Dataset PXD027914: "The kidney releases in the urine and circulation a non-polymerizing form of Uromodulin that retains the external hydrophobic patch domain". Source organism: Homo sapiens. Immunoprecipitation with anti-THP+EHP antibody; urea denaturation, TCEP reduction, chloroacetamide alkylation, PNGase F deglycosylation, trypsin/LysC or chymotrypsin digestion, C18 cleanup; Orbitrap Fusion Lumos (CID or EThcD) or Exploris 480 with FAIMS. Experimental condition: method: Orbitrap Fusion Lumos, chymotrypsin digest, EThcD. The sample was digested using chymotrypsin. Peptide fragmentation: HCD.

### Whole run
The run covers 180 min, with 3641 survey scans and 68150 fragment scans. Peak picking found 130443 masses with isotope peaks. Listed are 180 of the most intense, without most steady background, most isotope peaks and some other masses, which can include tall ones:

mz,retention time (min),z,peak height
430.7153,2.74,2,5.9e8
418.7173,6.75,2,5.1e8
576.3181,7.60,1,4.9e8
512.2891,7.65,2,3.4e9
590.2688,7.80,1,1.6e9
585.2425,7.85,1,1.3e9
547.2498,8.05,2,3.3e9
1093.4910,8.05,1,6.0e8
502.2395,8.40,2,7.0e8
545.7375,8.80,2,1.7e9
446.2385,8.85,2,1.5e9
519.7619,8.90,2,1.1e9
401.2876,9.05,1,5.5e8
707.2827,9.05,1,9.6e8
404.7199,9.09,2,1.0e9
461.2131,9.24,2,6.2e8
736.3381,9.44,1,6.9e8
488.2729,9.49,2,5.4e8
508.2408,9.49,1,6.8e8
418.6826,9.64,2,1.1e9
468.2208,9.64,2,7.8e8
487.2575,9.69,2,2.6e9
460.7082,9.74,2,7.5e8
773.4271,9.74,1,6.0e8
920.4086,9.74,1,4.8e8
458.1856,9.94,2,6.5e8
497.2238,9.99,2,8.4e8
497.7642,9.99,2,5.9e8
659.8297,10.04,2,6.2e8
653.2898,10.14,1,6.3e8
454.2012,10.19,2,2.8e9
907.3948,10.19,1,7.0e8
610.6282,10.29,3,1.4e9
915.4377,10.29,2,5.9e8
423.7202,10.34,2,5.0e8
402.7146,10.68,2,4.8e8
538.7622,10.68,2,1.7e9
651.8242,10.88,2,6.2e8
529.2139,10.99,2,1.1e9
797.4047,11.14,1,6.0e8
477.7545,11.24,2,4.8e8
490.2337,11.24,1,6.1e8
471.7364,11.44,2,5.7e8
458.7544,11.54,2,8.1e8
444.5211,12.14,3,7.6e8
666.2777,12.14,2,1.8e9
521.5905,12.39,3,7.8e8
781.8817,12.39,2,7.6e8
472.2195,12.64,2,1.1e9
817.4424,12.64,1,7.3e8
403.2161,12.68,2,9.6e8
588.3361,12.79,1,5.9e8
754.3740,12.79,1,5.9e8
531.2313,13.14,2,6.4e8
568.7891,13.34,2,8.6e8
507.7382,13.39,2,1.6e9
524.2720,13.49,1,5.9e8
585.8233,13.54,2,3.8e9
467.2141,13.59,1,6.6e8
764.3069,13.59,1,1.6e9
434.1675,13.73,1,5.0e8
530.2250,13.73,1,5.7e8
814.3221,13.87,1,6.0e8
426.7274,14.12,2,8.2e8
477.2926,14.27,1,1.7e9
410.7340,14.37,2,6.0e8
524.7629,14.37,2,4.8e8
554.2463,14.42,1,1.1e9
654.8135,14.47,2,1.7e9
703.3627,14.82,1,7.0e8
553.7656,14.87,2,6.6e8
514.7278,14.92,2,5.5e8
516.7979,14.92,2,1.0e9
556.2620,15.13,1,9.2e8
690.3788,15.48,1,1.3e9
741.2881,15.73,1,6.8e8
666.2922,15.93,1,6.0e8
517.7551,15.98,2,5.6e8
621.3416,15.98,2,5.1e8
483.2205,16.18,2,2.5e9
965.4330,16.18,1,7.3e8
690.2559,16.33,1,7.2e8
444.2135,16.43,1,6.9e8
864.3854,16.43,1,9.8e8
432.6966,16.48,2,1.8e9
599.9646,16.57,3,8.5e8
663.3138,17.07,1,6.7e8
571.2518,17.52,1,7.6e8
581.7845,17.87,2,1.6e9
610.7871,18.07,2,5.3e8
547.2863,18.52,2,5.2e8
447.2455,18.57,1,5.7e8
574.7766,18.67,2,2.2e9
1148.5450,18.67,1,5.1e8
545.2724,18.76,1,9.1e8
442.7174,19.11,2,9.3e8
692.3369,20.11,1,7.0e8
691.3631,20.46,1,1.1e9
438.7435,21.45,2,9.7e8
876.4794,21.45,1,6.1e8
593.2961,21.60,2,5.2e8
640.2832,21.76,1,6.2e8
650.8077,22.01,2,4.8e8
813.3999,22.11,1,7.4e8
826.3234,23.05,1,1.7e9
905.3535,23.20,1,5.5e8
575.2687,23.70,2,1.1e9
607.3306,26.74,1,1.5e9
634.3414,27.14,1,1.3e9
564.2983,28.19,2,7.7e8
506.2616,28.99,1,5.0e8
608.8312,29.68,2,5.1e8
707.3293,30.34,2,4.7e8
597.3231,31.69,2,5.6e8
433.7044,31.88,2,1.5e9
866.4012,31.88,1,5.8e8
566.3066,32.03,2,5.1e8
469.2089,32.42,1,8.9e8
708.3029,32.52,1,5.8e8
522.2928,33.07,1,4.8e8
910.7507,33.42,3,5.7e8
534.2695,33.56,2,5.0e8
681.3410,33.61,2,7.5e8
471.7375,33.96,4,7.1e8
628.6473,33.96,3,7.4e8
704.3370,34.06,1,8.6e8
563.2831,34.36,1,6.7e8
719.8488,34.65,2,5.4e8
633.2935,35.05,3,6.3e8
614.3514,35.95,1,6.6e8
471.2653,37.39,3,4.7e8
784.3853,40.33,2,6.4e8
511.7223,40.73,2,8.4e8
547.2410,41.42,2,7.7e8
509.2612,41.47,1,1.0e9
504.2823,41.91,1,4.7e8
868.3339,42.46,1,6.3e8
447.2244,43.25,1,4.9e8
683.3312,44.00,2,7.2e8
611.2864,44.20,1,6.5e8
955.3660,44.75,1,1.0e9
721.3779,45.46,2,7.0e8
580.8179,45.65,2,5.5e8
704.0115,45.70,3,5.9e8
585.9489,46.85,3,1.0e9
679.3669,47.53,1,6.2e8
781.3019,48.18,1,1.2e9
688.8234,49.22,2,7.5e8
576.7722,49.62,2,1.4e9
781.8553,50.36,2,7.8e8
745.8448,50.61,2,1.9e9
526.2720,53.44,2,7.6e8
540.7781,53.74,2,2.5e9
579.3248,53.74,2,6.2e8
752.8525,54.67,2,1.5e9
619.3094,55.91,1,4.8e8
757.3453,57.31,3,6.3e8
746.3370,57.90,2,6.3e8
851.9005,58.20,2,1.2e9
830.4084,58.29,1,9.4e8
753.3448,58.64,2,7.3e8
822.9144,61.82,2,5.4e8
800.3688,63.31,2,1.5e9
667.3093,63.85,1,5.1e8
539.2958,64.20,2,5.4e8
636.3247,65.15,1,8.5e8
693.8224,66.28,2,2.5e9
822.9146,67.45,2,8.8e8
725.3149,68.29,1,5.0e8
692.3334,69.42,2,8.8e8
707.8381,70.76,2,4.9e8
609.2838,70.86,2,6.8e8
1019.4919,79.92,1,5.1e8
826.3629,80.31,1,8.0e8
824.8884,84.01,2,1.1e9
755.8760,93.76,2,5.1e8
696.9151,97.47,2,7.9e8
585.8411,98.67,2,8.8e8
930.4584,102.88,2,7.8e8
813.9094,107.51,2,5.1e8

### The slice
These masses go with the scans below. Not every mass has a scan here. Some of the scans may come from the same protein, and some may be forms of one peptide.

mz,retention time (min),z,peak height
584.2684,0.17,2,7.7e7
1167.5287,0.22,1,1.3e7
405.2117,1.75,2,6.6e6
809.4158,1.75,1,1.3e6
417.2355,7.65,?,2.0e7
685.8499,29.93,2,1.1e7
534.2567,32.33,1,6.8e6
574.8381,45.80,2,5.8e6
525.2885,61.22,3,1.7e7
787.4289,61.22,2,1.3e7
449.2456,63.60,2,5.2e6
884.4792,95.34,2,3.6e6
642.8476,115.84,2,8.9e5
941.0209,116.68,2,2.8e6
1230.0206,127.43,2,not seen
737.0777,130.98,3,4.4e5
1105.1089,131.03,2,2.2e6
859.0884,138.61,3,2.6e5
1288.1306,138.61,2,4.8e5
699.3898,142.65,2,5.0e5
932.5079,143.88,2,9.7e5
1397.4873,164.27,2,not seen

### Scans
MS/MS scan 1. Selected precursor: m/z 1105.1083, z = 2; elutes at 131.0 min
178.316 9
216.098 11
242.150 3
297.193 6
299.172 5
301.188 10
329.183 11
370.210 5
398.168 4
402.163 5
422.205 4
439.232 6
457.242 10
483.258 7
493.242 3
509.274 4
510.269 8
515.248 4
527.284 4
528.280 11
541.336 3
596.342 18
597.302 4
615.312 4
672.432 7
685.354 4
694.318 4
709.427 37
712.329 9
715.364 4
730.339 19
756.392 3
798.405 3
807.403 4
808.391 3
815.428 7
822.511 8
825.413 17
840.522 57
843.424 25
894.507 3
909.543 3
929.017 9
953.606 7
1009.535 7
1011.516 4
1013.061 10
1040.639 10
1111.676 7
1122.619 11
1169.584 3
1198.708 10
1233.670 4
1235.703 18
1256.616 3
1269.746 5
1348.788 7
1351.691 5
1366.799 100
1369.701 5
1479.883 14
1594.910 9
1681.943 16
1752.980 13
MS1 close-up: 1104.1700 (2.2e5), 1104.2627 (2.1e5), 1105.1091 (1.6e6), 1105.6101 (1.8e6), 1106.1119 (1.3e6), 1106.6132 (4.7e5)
Fragment assignments: 672.43 -> y6; 840.52 -> y8; 953.61 -> y9; 1040.64 -> y10; 1111.68 -> y11; 1198.71 -> y12; 1269.75 -> y13; 1366.80 -> y14; 1479.88 -> y15; 1594.91 -> y16; 1681.94 -> y17; 1752.98 -> y18; 216.10 -> b3; 329.18 -> b4; 457.24 -> b5; 528.28 -> b6; 615.31 -> b7; 730.34 -> b8; 843.42 -> b9; 1011.52 -> b11; 1169.58 -> b13; 1256.62 -> b14; 1369.70 -> b15; 822.51 -> y8-H2O; 1348.79 -> y14-H2O; 439.23 -> b5-H2O; 510.27 -> b6-H2O; 597.30 -> b7-H2O; 712.33 -> b8-H2O; 825.41 -> b9-H2O; 1351.69 -> b15-H2O; 301.19 -> a4; 815.43 -> a9; 242.15 -> int LQ; 297.19 -> int PAK; 299.17 -> int GLQ; 370.21 -> int AGLQ; 402.16 -> int QASD; 483.26 -> int PAKAD; 527.28 -> int PASASL; 596.34 -> int PAKADL
Candidate: SAGLQASDLPASASLPAKADLLL (0.99)

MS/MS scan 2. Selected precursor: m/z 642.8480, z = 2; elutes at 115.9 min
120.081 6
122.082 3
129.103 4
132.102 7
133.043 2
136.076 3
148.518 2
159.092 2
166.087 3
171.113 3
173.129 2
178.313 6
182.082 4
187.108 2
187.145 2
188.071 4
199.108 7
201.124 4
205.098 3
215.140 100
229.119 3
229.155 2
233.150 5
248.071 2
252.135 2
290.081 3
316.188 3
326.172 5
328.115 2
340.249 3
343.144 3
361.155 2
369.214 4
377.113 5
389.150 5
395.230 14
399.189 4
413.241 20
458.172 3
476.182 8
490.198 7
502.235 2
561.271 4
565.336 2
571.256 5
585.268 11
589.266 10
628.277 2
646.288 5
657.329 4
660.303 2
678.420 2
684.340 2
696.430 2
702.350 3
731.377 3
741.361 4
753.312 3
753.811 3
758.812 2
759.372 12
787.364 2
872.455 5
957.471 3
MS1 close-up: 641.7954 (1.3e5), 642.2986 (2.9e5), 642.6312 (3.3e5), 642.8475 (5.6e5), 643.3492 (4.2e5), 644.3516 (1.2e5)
Fragment assignments: 215.14 -> y2; 316.19 -> y3; 413.24 -> y4; 696.43 -> y7; 201.12 -> b2; 361.16 -> b3; 490.20 -> b4; 589.27 -> b5; 702.35 -> b6; 759.37 -> b7; 872.46 -> b8; 395.23 -> y4-H2O; 565.34 -> y6-H2O; 678.42 -> y7-H2O; 343.14 -> b3-H2O; 571.26 -> b5-H2O; 684.34 -> b6-H2O; 741.36 -> b7-H2O; 173.13 -> a2; 561.27 -> a5; 731.38 -> a7; 171.11 -> int IG; 199.11 -> int PT; 229.12 -> int EV; 248.07 -> int SC(cam); 290.08 -> int C(cam)E; 369.21 -> int GIPT; 377.11 -> int SC(cam)E; 389.15 -> int C(cam)EV; 476.18 -> int SC(cam)EV; 502.24 -> int C(cam)EVI; 133.04 -> Imm-C(cam)
Candidate: LSC(cam)EVIGIPTPV (0.99)

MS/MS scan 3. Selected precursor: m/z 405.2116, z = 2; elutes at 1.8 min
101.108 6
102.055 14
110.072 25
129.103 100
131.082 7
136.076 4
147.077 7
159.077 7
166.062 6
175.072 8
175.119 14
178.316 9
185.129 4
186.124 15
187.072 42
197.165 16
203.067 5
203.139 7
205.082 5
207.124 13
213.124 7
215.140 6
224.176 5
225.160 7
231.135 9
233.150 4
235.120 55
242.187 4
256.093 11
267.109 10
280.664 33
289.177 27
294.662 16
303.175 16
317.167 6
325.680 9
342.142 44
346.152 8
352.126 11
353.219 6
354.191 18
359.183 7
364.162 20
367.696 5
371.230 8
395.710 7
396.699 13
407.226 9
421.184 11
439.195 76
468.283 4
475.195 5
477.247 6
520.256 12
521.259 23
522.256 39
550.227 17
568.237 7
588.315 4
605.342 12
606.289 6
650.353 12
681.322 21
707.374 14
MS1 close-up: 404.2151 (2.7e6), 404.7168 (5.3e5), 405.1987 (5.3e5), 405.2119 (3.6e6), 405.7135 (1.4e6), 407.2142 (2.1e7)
Fragment assignments: 205.08 -> y2; 342.14 -> y3; 439.20 -> y4; 568.24 -> y5; 681.32 -> y6; 242.19 -> b2; 371.23 -> b3; 468.28 -> b4; 605.34 -> b5; 303.18 -> b5^2+; 367.70 -> b6^2+; 187.07 -> y2-H2O; 421.18 -> y4-H2O; 550.23 -> y5-H2O; 224.18 -> b2-H2O; 225.16 -> b2-NH3; 353.22 -> b3-H2O; 588.32 -> b5-NH3; 294.66 -> b5-NH3^2+; 359.18 -> b6-NH3^2+; 101.11 -> a1; 396.70 -> prec-NH3^2+; 346.15 -> int EPH-H2O; 364.16 -> int EPH; 477.25 -> int LEPH; 102.06 -> Imm-E; 110.07 -> Imm-H
Candidate: KLEPHEG (0.99)

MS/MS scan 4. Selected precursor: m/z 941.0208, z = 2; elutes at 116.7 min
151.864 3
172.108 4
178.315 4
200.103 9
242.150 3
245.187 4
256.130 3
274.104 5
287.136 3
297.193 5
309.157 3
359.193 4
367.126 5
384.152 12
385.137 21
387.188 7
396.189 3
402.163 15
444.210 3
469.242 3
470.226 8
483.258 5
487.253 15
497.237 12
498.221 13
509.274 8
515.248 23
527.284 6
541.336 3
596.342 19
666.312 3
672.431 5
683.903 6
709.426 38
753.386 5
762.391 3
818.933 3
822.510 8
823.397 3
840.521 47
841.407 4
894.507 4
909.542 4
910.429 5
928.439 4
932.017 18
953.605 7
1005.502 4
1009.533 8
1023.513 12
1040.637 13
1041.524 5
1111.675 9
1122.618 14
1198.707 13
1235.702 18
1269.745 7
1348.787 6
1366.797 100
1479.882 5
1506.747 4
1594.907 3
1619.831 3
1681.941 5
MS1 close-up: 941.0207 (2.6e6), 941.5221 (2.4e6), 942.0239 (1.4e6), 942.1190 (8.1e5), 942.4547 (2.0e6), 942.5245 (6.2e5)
Against scan 1, the neutral mass is about 328.17 Da lighter. The peaks in common include scan 1's y10, y11, y12, y13, y14, y15, y16 and y17. Shifted by that mass: scan 1's b6 to 200.10 (b2 here), b7 to 287.14 (b3 here), b8 to 402.16 (b4 here), b9 to 515.25 (b5 here), b13 to 841.41 (b9 here).
Fragment assignments: 245.19 -> y2; 672.43 -> y6; 840.52 -> y8; 953.61 -> y9; 1040.64 -> y10; 1111.68 -> y11; 1198.71 -> y12; 1269.75 -> y13; 1366.80 -> y14; 683.90 -> y14^2+; 1479.88 -> y15; 1594.91 -> y16; 1681.94 -> y17; 200.10 -> b2; 287.14 -> b3; 402.16 -> b4; 515.25 -> b5; 841.41 -> b9; 928.44 -> b10; 1041.52 -> b11; 762.39 -> b16^2+; 818.93 -> b17^2+; 822.51 -> y8-H2O; 1348.79 -> y14-H2O; 384.15 -> b4-H2O; 385.14 -> b4-NH3; 497.24 -> b5-H2O; 498.22 -> b5-NH3; 666.31 -> b7-NH3; 823.40 -> b9-H2O; 910.43 -> b10-H2O; 1023.51 -> b11-H2O; 1506.75 -> b16-NH3; 753.39 -> b16-H2O^2+; 1619.83 -> b17-NH3; 172.11 -> a2; 487.25 -> a5; 932.02 -> prec-H2O^2+; 256.13 -> int PAS; 274.10 -> int ASD; 297.19 -> int PAK; 359.19 -> int SASL; 387.19 -> int ASDL; 483.26 -> int PAKAD; 527.28 -> int PASASL; 596.34 -> int PAKADL
Candidate: QASDLPASASLPAKADLLL (0.99)

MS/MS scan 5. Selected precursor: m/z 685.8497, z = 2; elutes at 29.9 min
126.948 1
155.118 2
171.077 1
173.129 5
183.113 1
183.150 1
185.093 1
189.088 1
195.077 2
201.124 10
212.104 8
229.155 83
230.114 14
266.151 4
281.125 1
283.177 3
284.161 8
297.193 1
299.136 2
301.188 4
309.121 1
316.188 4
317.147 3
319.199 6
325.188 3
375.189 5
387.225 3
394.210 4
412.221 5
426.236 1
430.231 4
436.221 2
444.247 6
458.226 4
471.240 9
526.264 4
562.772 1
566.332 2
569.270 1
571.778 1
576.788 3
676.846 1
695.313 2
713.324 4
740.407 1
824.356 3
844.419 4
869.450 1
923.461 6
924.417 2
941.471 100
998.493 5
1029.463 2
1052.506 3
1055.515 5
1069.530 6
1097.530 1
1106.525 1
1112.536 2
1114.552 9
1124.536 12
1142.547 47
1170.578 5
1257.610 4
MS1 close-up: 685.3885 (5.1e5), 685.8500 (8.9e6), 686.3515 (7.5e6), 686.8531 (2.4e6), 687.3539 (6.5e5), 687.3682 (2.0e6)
Fragment assignments: 229.16 -> y2; 316.19 -> y3; 844.42 -> y8; 941.47 -> y9; 471.24 -> y9^2+; 1069.53 -> y10; 1170.58 -> y11; 1257.61 -> y12; 201.12 -> b2; 430.23 -> b4; 740.41 -> b7; 869.45 -> b8; 998.49 -> b9; 1055.52 -> b10; 1142.55 -> b11; 571.78 -> b11^2+; 923.46 -> y9-H2O; 1052.51 -> y10-NH3; 526.26 -> y10-H2O^2+; 576.79 -> y11-H2O^2+; 183.11 -> b2-H2O; 284.16 -> b3-H2O; 412.22 -> b4-H2O; 1124.54 -> b11-H2O; 562.77 -> b11-H2O^2+; 173.13 -> a2; 1114.55 -> a11; 676.85 -> prec-H2O^2+; 171.08 -> int ST-H2O; 185.09 -> int SP; 189.09 -> int ST; 212.10 -> int TQ-H2O; 230.11 -> int TQ; 299.14 -> int STQ-H2O; 317.15 -> int STQ; 569.27 -> int PGREE
Candidate: LSTQPGREEGSPL (0.99)

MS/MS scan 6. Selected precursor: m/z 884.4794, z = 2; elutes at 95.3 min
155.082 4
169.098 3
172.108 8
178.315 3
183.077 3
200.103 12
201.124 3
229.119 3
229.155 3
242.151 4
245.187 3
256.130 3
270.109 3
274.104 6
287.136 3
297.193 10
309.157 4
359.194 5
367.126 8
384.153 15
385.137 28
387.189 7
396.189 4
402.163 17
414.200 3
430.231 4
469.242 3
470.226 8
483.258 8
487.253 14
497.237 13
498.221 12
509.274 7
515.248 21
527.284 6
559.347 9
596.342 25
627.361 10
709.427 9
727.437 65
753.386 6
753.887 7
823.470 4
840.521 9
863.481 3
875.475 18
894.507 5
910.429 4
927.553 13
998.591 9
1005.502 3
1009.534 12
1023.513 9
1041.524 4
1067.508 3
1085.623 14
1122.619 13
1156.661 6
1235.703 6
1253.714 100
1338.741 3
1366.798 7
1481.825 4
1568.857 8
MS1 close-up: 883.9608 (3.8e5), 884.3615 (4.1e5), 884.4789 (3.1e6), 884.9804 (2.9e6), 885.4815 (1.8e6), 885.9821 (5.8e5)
Compared with scan 4, this peptide measures about 113.08 Da lighter. Shared peaks include that scan's b2, b3, b4, b5, b11 and y2. Moved by the same mass: scan 4's y6 to 559.35 (y5 here), y8 to 727.44 (y7 here), y9 to 840.52 (y8 here), y10 to 927.55 (y9 here), y11 to 998.59 (y10 here).
Fragment assignments: 245.19 -> y2; 559.35 -> y5; 727.44 -> y7; 840.52 -> y8; 927.55 -> y9; 998.59 -> y10; 1085.62 -> y11; 1156.66 -> y12; 1253.71 -> y13; 627.36 -> y13^2+; 1366.80 -> y14; 1481.83 -> y15; 1568.86 -> y16; 200.10 -> b2; 287.14 -> b3; 402.16 -> b4; 515.25 -> b5; 1041.52 -> b11; 709.43 -> y7-H2O; 1235.70 -> y13-H2O; 183.08 -> b2-NH3; 270.11 -> b3-NH3; 384.15 -> b4-H2O; 385.14 -> b4-NH3; 497.24 -> b5-H2O; 498.22 -> b5-NH3; 910.43 -> b10-H2O; 1023.51 -> b11-H2O; 753.39 -> b16-H2O^2+; 172.11 -> a2; 487.25 -> a5; 875.48 -> prec-H2O^2+; 169.10 -> int PA; 201.12 -> int SL; 229.12 -> int DL; 256.13 -> int PAS; 274.10 -> int ASD; 297.19 -> int PAK; 359.19 -> int SASL; 387.19 -> int ASDL; 414.20 -> int PASAS; 483.26 -> int PAKAD; 527.28 -> int PASASL; 596.34 -> int PAKADL; 753.89 -> b16-H2O^2+ isotope
Candidate: QASDLPASASLPAKADLL (0.99)

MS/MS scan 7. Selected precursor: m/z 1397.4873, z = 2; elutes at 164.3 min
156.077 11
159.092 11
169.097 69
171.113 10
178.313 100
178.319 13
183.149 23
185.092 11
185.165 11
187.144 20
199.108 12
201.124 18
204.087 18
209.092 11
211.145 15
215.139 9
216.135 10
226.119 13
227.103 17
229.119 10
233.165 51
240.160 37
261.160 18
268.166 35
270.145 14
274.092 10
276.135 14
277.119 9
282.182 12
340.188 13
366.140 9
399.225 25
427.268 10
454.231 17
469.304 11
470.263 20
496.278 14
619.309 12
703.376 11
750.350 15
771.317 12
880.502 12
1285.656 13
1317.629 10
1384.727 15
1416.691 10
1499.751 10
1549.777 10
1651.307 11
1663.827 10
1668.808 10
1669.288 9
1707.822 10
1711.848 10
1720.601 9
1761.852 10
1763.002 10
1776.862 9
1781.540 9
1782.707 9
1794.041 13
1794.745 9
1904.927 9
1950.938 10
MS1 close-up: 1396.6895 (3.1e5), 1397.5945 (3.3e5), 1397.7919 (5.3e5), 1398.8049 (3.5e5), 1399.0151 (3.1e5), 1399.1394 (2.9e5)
Fragment assignments: -
Candidate: not identified

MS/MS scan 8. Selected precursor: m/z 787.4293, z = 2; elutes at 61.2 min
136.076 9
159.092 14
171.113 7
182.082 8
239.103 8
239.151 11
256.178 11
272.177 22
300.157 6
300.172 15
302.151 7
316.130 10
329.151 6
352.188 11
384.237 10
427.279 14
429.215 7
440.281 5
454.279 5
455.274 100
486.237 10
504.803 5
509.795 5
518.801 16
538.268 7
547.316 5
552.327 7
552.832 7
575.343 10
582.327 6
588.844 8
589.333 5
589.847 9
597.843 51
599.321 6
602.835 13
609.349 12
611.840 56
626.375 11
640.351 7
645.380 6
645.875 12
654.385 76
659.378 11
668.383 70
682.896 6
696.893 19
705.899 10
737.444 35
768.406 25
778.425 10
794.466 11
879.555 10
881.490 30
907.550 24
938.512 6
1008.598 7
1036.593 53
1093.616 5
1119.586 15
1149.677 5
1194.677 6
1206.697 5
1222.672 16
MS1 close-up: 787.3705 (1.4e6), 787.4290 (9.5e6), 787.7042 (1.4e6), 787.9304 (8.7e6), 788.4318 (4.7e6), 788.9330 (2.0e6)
Fragment assignments: 182.08 -> y1; 239.10 -> y2; 352.19 -> y3; 538.27 -> y4; 1119.59 -> y10; 256.18 -> b2; 384.24 -> b3; 455.27 -> b4; 552.33 -> b5; 609.35 -> b6; 737.44 -> b7; 794.47 -> b8; 907.55 -> b9; 454.28 -> b9^2+; 1036.59 -> b10; 518.80 -> b10^2+; 1222.67 -> b11; 611.84 -> b11^2+; 668.38 -> b12^2+; 696.89 -> b13^2+; 239.15 -> b2-NH3; 509.80 -> b10-H2O^2+; 602.84 -> b11-H2O^2+; 659.38 -> b12-H2O^2+; 427.28 -> a4; 879.56 -> a9; 1008.60 -> a10; 1194.68 -> a11; 778.43 -> prec-H2O^2+; 171.11 -> int GL; 272.18 -> int WI-CO; 300.16 -> int GLE; 300.17 -> int WI; 316.13 -> int EW; 429.22 -> int LEW; 486.24 -> int GLEW; 582.33 -> int PGKGLE; 136.08 -> Imm-Y; 159.09 -> Imm-W
Candidate: VRQAPGKGLEWIGY (0.99)

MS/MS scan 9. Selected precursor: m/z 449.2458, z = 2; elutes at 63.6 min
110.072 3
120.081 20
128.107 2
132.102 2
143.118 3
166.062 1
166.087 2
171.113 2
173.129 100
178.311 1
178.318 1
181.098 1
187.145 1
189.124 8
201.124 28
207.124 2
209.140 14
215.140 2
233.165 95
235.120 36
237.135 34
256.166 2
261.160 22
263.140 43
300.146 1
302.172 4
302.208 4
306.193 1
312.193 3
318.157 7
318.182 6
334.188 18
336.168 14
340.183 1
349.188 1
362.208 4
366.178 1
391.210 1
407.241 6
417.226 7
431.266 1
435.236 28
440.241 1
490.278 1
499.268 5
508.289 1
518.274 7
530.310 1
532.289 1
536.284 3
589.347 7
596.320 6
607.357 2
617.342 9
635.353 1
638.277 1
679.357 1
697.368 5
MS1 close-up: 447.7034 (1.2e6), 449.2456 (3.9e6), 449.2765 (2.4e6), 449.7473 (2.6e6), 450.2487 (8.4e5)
Fragment assignments: 166.09 -> y1; 263.14 -> y2; 362.21 -> y3; 499.27 -> y4; 596.32 -> y5; 697.37 -> y6; 349.19 -> y6^2+; 201.12 -> b2; 302.17 -> b3; 536.28 -> b5; 635.35 -> b6; 318.18 -> b6^2+; 679.36 -> y6-H2O; 340.18 -> y6-H2O^2+; 518.27 -> b5-H2O; 617.34 -> b6-H2O; 173.13 -> a2; 508.29 -> a5; 607.36 -> a6; 440.24 -> prec-H2O^2+; 187.15 -> int LT-CO; 207.12 -> int PH-CO; 209.14 -> int HV-CO; 215.14 -> int LT; 235.12 -> int PH; 237.14 -> int HV; 312.19 -> int LTP; 318.16 -> int TPH-H2O; 334.19 -> int PHV; 336.17 -> int TPH; 435.24 -> int TPHV; 110.07 -> Imm-H; 120.08 -> Imm-F
Candidate: SLTPHVPF (0.99)

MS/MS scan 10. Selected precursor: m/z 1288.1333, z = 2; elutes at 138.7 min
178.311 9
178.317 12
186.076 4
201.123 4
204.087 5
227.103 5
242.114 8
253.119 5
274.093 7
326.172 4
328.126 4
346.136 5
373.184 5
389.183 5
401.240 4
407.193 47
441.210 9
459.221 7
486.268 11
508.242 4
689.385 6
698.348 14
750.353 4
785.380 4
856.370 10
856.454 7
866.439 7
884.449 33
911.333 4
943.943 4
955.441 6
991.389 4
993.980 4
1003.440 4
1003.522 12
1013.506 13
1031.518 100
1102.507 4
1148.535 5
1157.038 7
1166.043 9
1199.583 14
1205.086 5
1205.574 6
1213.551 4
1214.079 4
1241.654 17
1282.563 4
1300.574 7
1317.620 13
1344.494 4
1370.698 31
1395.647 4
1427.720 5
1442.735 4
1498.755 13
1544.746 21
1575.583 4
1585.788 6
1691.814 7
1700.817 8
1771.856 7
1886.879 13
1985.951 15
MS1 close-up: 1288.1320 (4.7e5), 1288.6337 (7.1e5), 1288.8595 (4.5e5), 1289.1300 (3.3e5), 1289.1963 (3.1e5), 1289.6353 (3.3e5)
Fragment assignments: 689.39 -> y7; 1205.57 -> y13; 1544.75 -> y16; 1691.81 -> y17; 373.18 -> b3; 486.27 -> b4; 698.35 -> b6; 785.38 -> b7; 884.45 -> b8; 1031.52 -> b9; 1241.65 -> b11; 1370.70 -> b12; 1427.72 -> b13; 1498.76 -> b14; 1585.79 -> b15; 1700.82 -> b16; 1771.86 -> b17; 1886.88 -> b18; 943.94 -> b18^2+; 1985.95 -> b19; 1166.04 -> b23^2+; 866.44 -> b8-H2O; 1013.51 -> b9-H2O; 1157.04 -> b23-H2O^2+; 1214.08 -> b24-NH3^2+; 856.45 -> a8; 1003.52 -> a9; 201.12 -> int SI; 326.17 -> int LPD; 346.14 -> int GSNS
Candidate: ESRLPDSVFPLEGASDADVGSNSIL (0.99)

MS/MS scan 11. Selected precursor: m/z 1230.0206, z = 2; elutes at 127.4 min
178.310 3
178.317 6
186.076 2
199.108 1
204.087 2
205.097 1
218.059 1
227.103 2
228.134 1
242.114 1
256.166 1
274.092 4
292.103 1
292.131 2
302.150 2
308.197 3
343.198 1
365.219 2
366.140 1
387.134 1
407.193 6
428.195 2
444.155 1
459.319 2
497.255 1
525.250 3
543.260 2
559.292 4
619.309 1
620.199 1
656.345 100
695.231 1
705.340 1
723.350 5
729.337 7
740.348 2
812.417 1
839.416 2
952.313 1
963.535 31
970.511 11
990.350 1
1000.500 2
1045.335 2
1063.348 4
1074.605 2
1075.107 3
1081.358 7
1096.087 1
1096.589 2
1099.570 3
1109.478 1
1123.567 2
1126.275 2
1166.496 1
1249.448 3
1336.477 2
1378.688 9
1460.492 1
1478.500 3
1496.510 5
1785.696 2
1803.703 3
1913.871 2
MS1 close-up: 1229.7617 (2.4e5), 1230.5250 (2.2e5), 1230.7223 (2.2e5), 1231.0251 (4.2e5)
Fragment assignments: 292.13 -> y2; 559.29 -> y5; 656.35 -> y6; 963.54 -> y9; 1123.57 -> y10; 1378.69 -> y13; 695.23 -> b7; 952.31 -> b9; 1081.36 -> b10; 1249.45 -> b12; 1336.48 -> b13; 1496.51 -> b14; 1803.70 -> b17; 620.20 -> b6-H2O; 1063.35 -> b10-H2O; 1478.50 -> b14-H2O; 1785.70 -> b17-H2O; 199.11 -> int EP-CO; 218.06 -> int C(cam)G; 227.10 -> int EP; 308.20 -> int PPL; 365.22 -> int PPLG; 387.13 -> int PC(cam)E; 428.20 -> int PLGC(cam); 444.16 -> int GPC(cam)E; 525.25 -> int PPLGC(cam)
Candidate: SSSDTC(cam)GPC(cam)EPASC(cam)PPLPPLGC(cam)L (0.90)

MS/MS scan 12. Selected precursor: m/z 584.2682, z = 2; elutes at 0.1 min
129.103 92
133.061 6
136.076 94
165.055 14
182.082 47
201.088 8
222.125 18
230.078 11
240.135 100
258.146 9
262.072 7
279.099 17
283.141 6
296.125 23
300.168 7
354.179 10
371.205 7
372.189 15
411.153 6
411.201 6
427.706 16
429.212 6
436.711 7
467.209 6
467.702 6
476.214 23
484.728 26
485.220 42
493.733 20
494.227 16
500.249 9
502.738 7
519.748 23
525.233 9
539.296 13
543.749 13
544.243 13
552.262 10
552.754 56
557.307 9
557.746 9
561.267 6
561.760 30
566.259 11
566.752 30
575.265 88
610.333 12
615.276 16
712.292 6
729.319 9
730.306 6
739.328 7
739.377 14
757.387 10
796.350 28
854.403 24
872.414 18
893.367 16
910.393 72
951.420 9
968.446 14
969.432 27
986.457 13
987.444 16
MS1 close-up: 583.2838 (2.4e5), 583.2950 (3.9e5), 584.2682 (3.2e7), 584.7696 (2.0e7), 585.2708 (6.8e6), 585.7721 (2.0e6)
Fragment assignments: 182.08 -> y1; 296.13 -> y2; 411.15 -> y3; 739.33 -> y6; 796.35 -> y7; 910.39 -> y8; 519.75 -> y9^2+; 258.15 -> b2; 372.19 -> b3; 429.21 -> b4; 557.31 -> b5; 757.39 -> b7; 872.41 -> b8; 436.71 -> b8^2+; 986.46 -> b9; 493.73 -> b9^2+; 279.10 -> y2-NH3; 893.37 -> y8-NH3; 240.14 -> b2-H2O; 354.18 -> b3-H2O; 411.20 -> b4-H2O; 539.30 -> b5-H2O; 610.33 -> b6-H2O; 739.38 -> b7-H2O; 854.40 -> b8-H2O; 427.71 -> b8-H2O^2+; 968.45 -> b9-H2O; 969.43 -> b9-NH3; 484.73 -> b9-H2O^2+; 485.22 -> b9-NH3^2+; 575.27 -> prec-H2O^2+; 201.09 -> int AE; 230.08 -> int DN; 300.17 -> int KNG; 371.21 -> int NGKA; 136.08 -> Imm-Y
Candidate: EKNGKAEDNY (0.99)

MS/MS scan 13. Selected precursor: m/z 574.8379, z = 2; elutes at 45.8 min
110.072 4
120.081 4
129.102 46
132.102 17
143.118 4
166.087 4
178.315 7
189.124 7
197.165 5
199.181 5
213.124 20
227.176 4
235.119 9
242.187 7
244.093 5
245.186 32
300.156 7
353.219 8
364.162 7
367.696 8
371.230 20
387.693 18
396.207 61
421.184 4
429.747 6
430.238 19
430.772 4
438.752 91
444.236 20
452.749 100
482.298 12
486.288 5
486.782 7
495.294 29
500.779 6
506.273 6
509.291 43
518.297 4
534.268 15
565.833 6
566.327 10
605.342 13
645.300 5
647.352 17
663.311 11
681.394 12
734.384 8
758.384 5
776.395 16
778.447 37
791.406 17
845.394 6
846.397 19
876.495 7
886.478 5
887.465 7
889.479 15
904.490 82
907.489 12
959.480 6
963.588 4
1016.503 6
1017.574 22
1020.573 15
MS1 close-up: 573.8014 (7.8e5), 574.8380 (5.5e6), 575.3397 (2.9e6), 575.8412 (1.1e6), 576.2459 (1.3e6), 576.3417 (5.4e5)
Against scan 3, this peptide measures about 339.25 Da heavier. The peaks in common include that scan's b2, b3, b5 and b6^2+. Shifted by that mass: scan 3's y3 to 681.39 (y6 here), y4 to 778.45 (y7 here), y5 to 907.49 (y8 here), y6 to 1020.57 (y9 here).
Fragment assignments: 132.10 -> y1; 245.19 -> y2; 681.39 -> y6; 778.45 -> y7; 907.49 -> y8; 1020.57 -> y9; 242.19 -> b2; 371.23 -> b3; 605.34 -> b5; 734.38 -> b6; 367.70 -> b6^2+; 791.41 -> b7; 396.21 -> b7^2+; 904.49 -> b8; 452.75 -> b8^2+; 1017.57 -> b9; 509.29 -> b9^2+; 227.18 -> y2-H2O; 889.48 -> y8-H2O; 353.22 -> b3-H2O; 387.69 -> b7-NH3^2+; 886.48 -> b8-H2O; 887.47 -> b8-NH3; 444.24 -> b8-NH3^2+; 500.78 -> b9-NH3^2+; 876.50 -> a8; 565.83 -> prec-H2O^2+; 566.33 -> prec-NH3^2+; 235.12 -> int PH; 300.16 -> int EGL; 364.16 -> int EPH; 421.18 -> int PHEG; 534.27 -> int PHEGL; 647.35 -> int PHEGLL; 110.07 -> Imm-H
Candidate: KLEPHEGLLL (0.99)

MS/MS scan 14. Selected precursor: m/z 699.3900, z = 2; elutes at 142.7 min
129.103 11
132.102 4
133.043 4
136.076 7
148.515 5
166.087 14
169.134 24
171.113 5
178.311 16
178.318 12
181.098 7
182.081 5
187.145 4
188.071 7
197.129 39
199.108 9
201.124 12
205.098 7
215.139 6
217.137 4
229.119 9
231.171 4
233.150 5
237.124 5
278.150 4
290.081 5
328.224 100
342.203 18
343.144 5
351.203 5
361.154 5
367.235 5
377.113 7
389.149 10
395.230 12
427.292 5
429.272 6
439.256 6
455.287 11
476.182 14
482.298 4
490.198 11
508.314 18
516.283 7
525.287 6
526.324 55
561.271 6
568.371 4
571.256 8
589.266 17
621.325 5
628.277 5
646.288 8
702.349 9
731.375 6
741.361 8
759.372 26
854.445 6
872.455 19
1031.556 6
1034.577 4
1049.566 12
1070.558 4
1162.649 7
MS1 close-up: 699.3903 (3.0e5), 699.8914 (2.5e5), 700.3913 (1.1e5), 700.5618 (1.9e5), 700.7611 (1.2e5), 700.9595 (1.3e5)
Relative to scan 2, the neutral mass is about 113.08 Da heavier. Shared peaks include that scan's b2, b3, b4, b5, b6, b7 and b8. Shifted by that mass: that scan's y2 to 328.22 (y3 here), y3 to 429.27 (y4 here), y4 to 526.32 (y5 here).
Fragment assignments: 132.10 -> y1; 231.17 -> y2; 328.22 -> y3; 429.27 -> y4; 526.32 -> y5; 201.12 -> b2; 361.15 -> b3; 490.20 -> b4; 589.27 -> b5; 702.35 -> b6; 759.37 -> b7; 872.46 -> b8; 1070.56 -> b10; 508.31 -> y5-H2O; 343.14 -> b3-H2O; 571.26 -> b5-H2O; 741.36 -> b7-H2O; 854.45 -> b8-H2O; 561.27 -> a5; 731.38 -> a7; 169.13 -> int PV-CO; 171.11 -> int IG; 181.10 -> int PT-H2O; 197.13 -> int PV; 199.11 -> int PT; 229.12 -> int EV; 290.08 -> int C(cam)E; 342.20 -> int EVI; 377.11 -> int SC(cam)E; 389.15 -> int C(cam)EV; 395.23 -> int PTPV; 476.18 -> int SC(cam)EV; 133.04 -> Imm-C(cam)
Candidate: LSC(cam)EVIGIPTPVL (0.99)

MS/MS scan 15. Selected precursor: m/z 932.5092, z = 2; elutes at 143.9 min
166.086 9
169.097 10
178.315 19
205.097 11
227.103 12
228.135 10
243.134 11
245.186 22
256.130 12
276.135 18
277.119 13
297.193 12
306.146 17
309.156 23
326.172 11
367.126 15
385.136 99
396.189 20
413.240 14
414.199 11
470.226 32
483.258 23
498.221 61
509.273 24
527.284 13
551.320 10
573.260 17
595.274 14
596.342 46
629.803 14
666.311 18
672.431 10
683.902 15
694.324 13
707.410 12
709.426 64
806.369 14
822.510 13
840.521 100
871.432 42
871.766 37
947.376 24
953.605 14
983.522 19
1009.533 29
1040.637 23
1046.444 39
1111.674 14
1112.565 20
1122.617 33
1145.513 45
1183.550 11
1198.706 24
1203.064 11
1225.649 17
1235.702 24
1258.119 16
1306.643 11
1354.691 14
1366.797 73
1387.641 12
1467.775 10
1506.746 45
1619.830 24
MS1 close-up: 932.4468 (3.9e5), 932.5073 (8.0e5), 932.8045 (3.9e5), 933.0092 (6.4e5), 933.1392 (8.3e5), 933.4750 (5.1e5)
Against scan 4, the neutral mass is about 17.02 Da lighter. Shared peaks include that scan's y6, y8, y9, y10, y11, y12, y14 and y14^2+. Moved by the same mass: that scan's b4 to 385.14, b5 to 498.22.
Fragment assignments: 245.19 -> y2; 672.43 -> y6; 840.52 -> y8; 953.61 -> y9; 1040.64 -> y10; 1111.67 -> y11; 1198.71 -> y12; 1366.80 -> y14; 683.90 -> y14^2+; 385.14 -> b4; 498.22 -> b5; 595.27 -> b6; 666.31 -> b7; 1506.75 -> b16; 1619.83 -> b17; 822.51 -> y8-H2O; 367.13 -> b4-H2O; 806.37 -> b9-H2O; 470.23 -> a5; 256.13 -> int PAS; 297.19 -> int PAK; 326.17 -> int DLP; 413.24 -> int ADLL; 414.20 -> int PASAS; 483.26 -> int PAKAD; 527.28 -> int PASASL; 596.34 -> int PAKADL
Candidate: (pyro)-QASDLPASASLPAKADLLL (0.99)

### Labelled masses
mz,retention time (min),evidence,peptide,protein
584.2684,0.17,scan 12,EKNGKAEDNY,-
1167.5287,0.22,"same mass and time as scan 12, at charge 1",EKNGKAEDNY,-
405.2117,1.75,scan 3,KLEPHEG,SLC3A2
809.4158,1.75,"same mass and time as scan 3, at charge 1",KLEPHEG,SLC3A2
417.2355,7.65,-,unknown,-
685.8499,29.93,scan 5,LSTQPGREEGSPL,SLC3A2
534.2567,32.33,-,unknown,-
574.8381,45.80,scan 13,KLEPHEGLLL,SLC3A2
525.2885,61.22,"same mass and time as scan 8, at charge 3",VRQAPGKGLEWIGY,-
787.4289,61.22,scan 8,VRQAPGKGLEWIGY,-
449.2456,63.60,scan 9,SLTPHVPF,PCDHA6 (or a close relative)
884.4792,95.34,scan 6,QASDLPASASLPAKADLL,SLC3A2
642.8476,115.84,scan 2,LSC(cam)EVIGIPTPV,IGFBP7
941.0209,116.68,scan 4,QASDLPASASLPAKADLLL,SLC3A2
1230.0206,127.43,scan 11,SSSDTC(cam)GPC(cam)EPASC(cam)PPLPPLGC(cam)L,IGFBP7
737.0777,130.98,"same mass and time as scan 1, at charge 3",SAGLQASDLPASASLPAKADLLL,SLC3A2
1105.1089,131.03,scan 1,SAGLQASDLPASASLPAKADLLL,SLC3A2
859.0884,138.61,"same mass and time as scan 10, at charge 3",ESRLPDSVFPLEGASDADVGSNSIL,PCDHA6
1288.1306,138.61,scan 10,ESRLPDSVFPLEGASDADVGSNSIL,PCDHA6
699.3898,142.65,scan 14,LSC(cam)EVIGIPTPVL,IGFBP7
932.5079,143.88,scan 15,(pyro)-QASDLPASASLPAKADLLL,SLC3A2
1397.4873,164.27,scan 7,unknown,-

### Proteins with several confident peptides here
- Scans 1, 3, 4, 5, 6, 13 and 15: 6 peptides of Amino acid transporter heavy chain SLC3A2 (SLC3A2, P08195). These scans cover residues 575-609 and 615-624 of its 630 residues.
- Scans 2, 11 and 14: 3 peptides of Insulin-like growth factor-binding protein 7 (IGFBP7, Q16270). These scans cover residues 27-49 and 179-191 of its 282 residues.
- Scans 9 and 10: 2 peptides of Protocadherin alpha-6 (PCDHA6, Q9UN73). These scans cover residues 144-168 and 388-395 of its 950 residues. 1 of the peptides could also come from a close relative.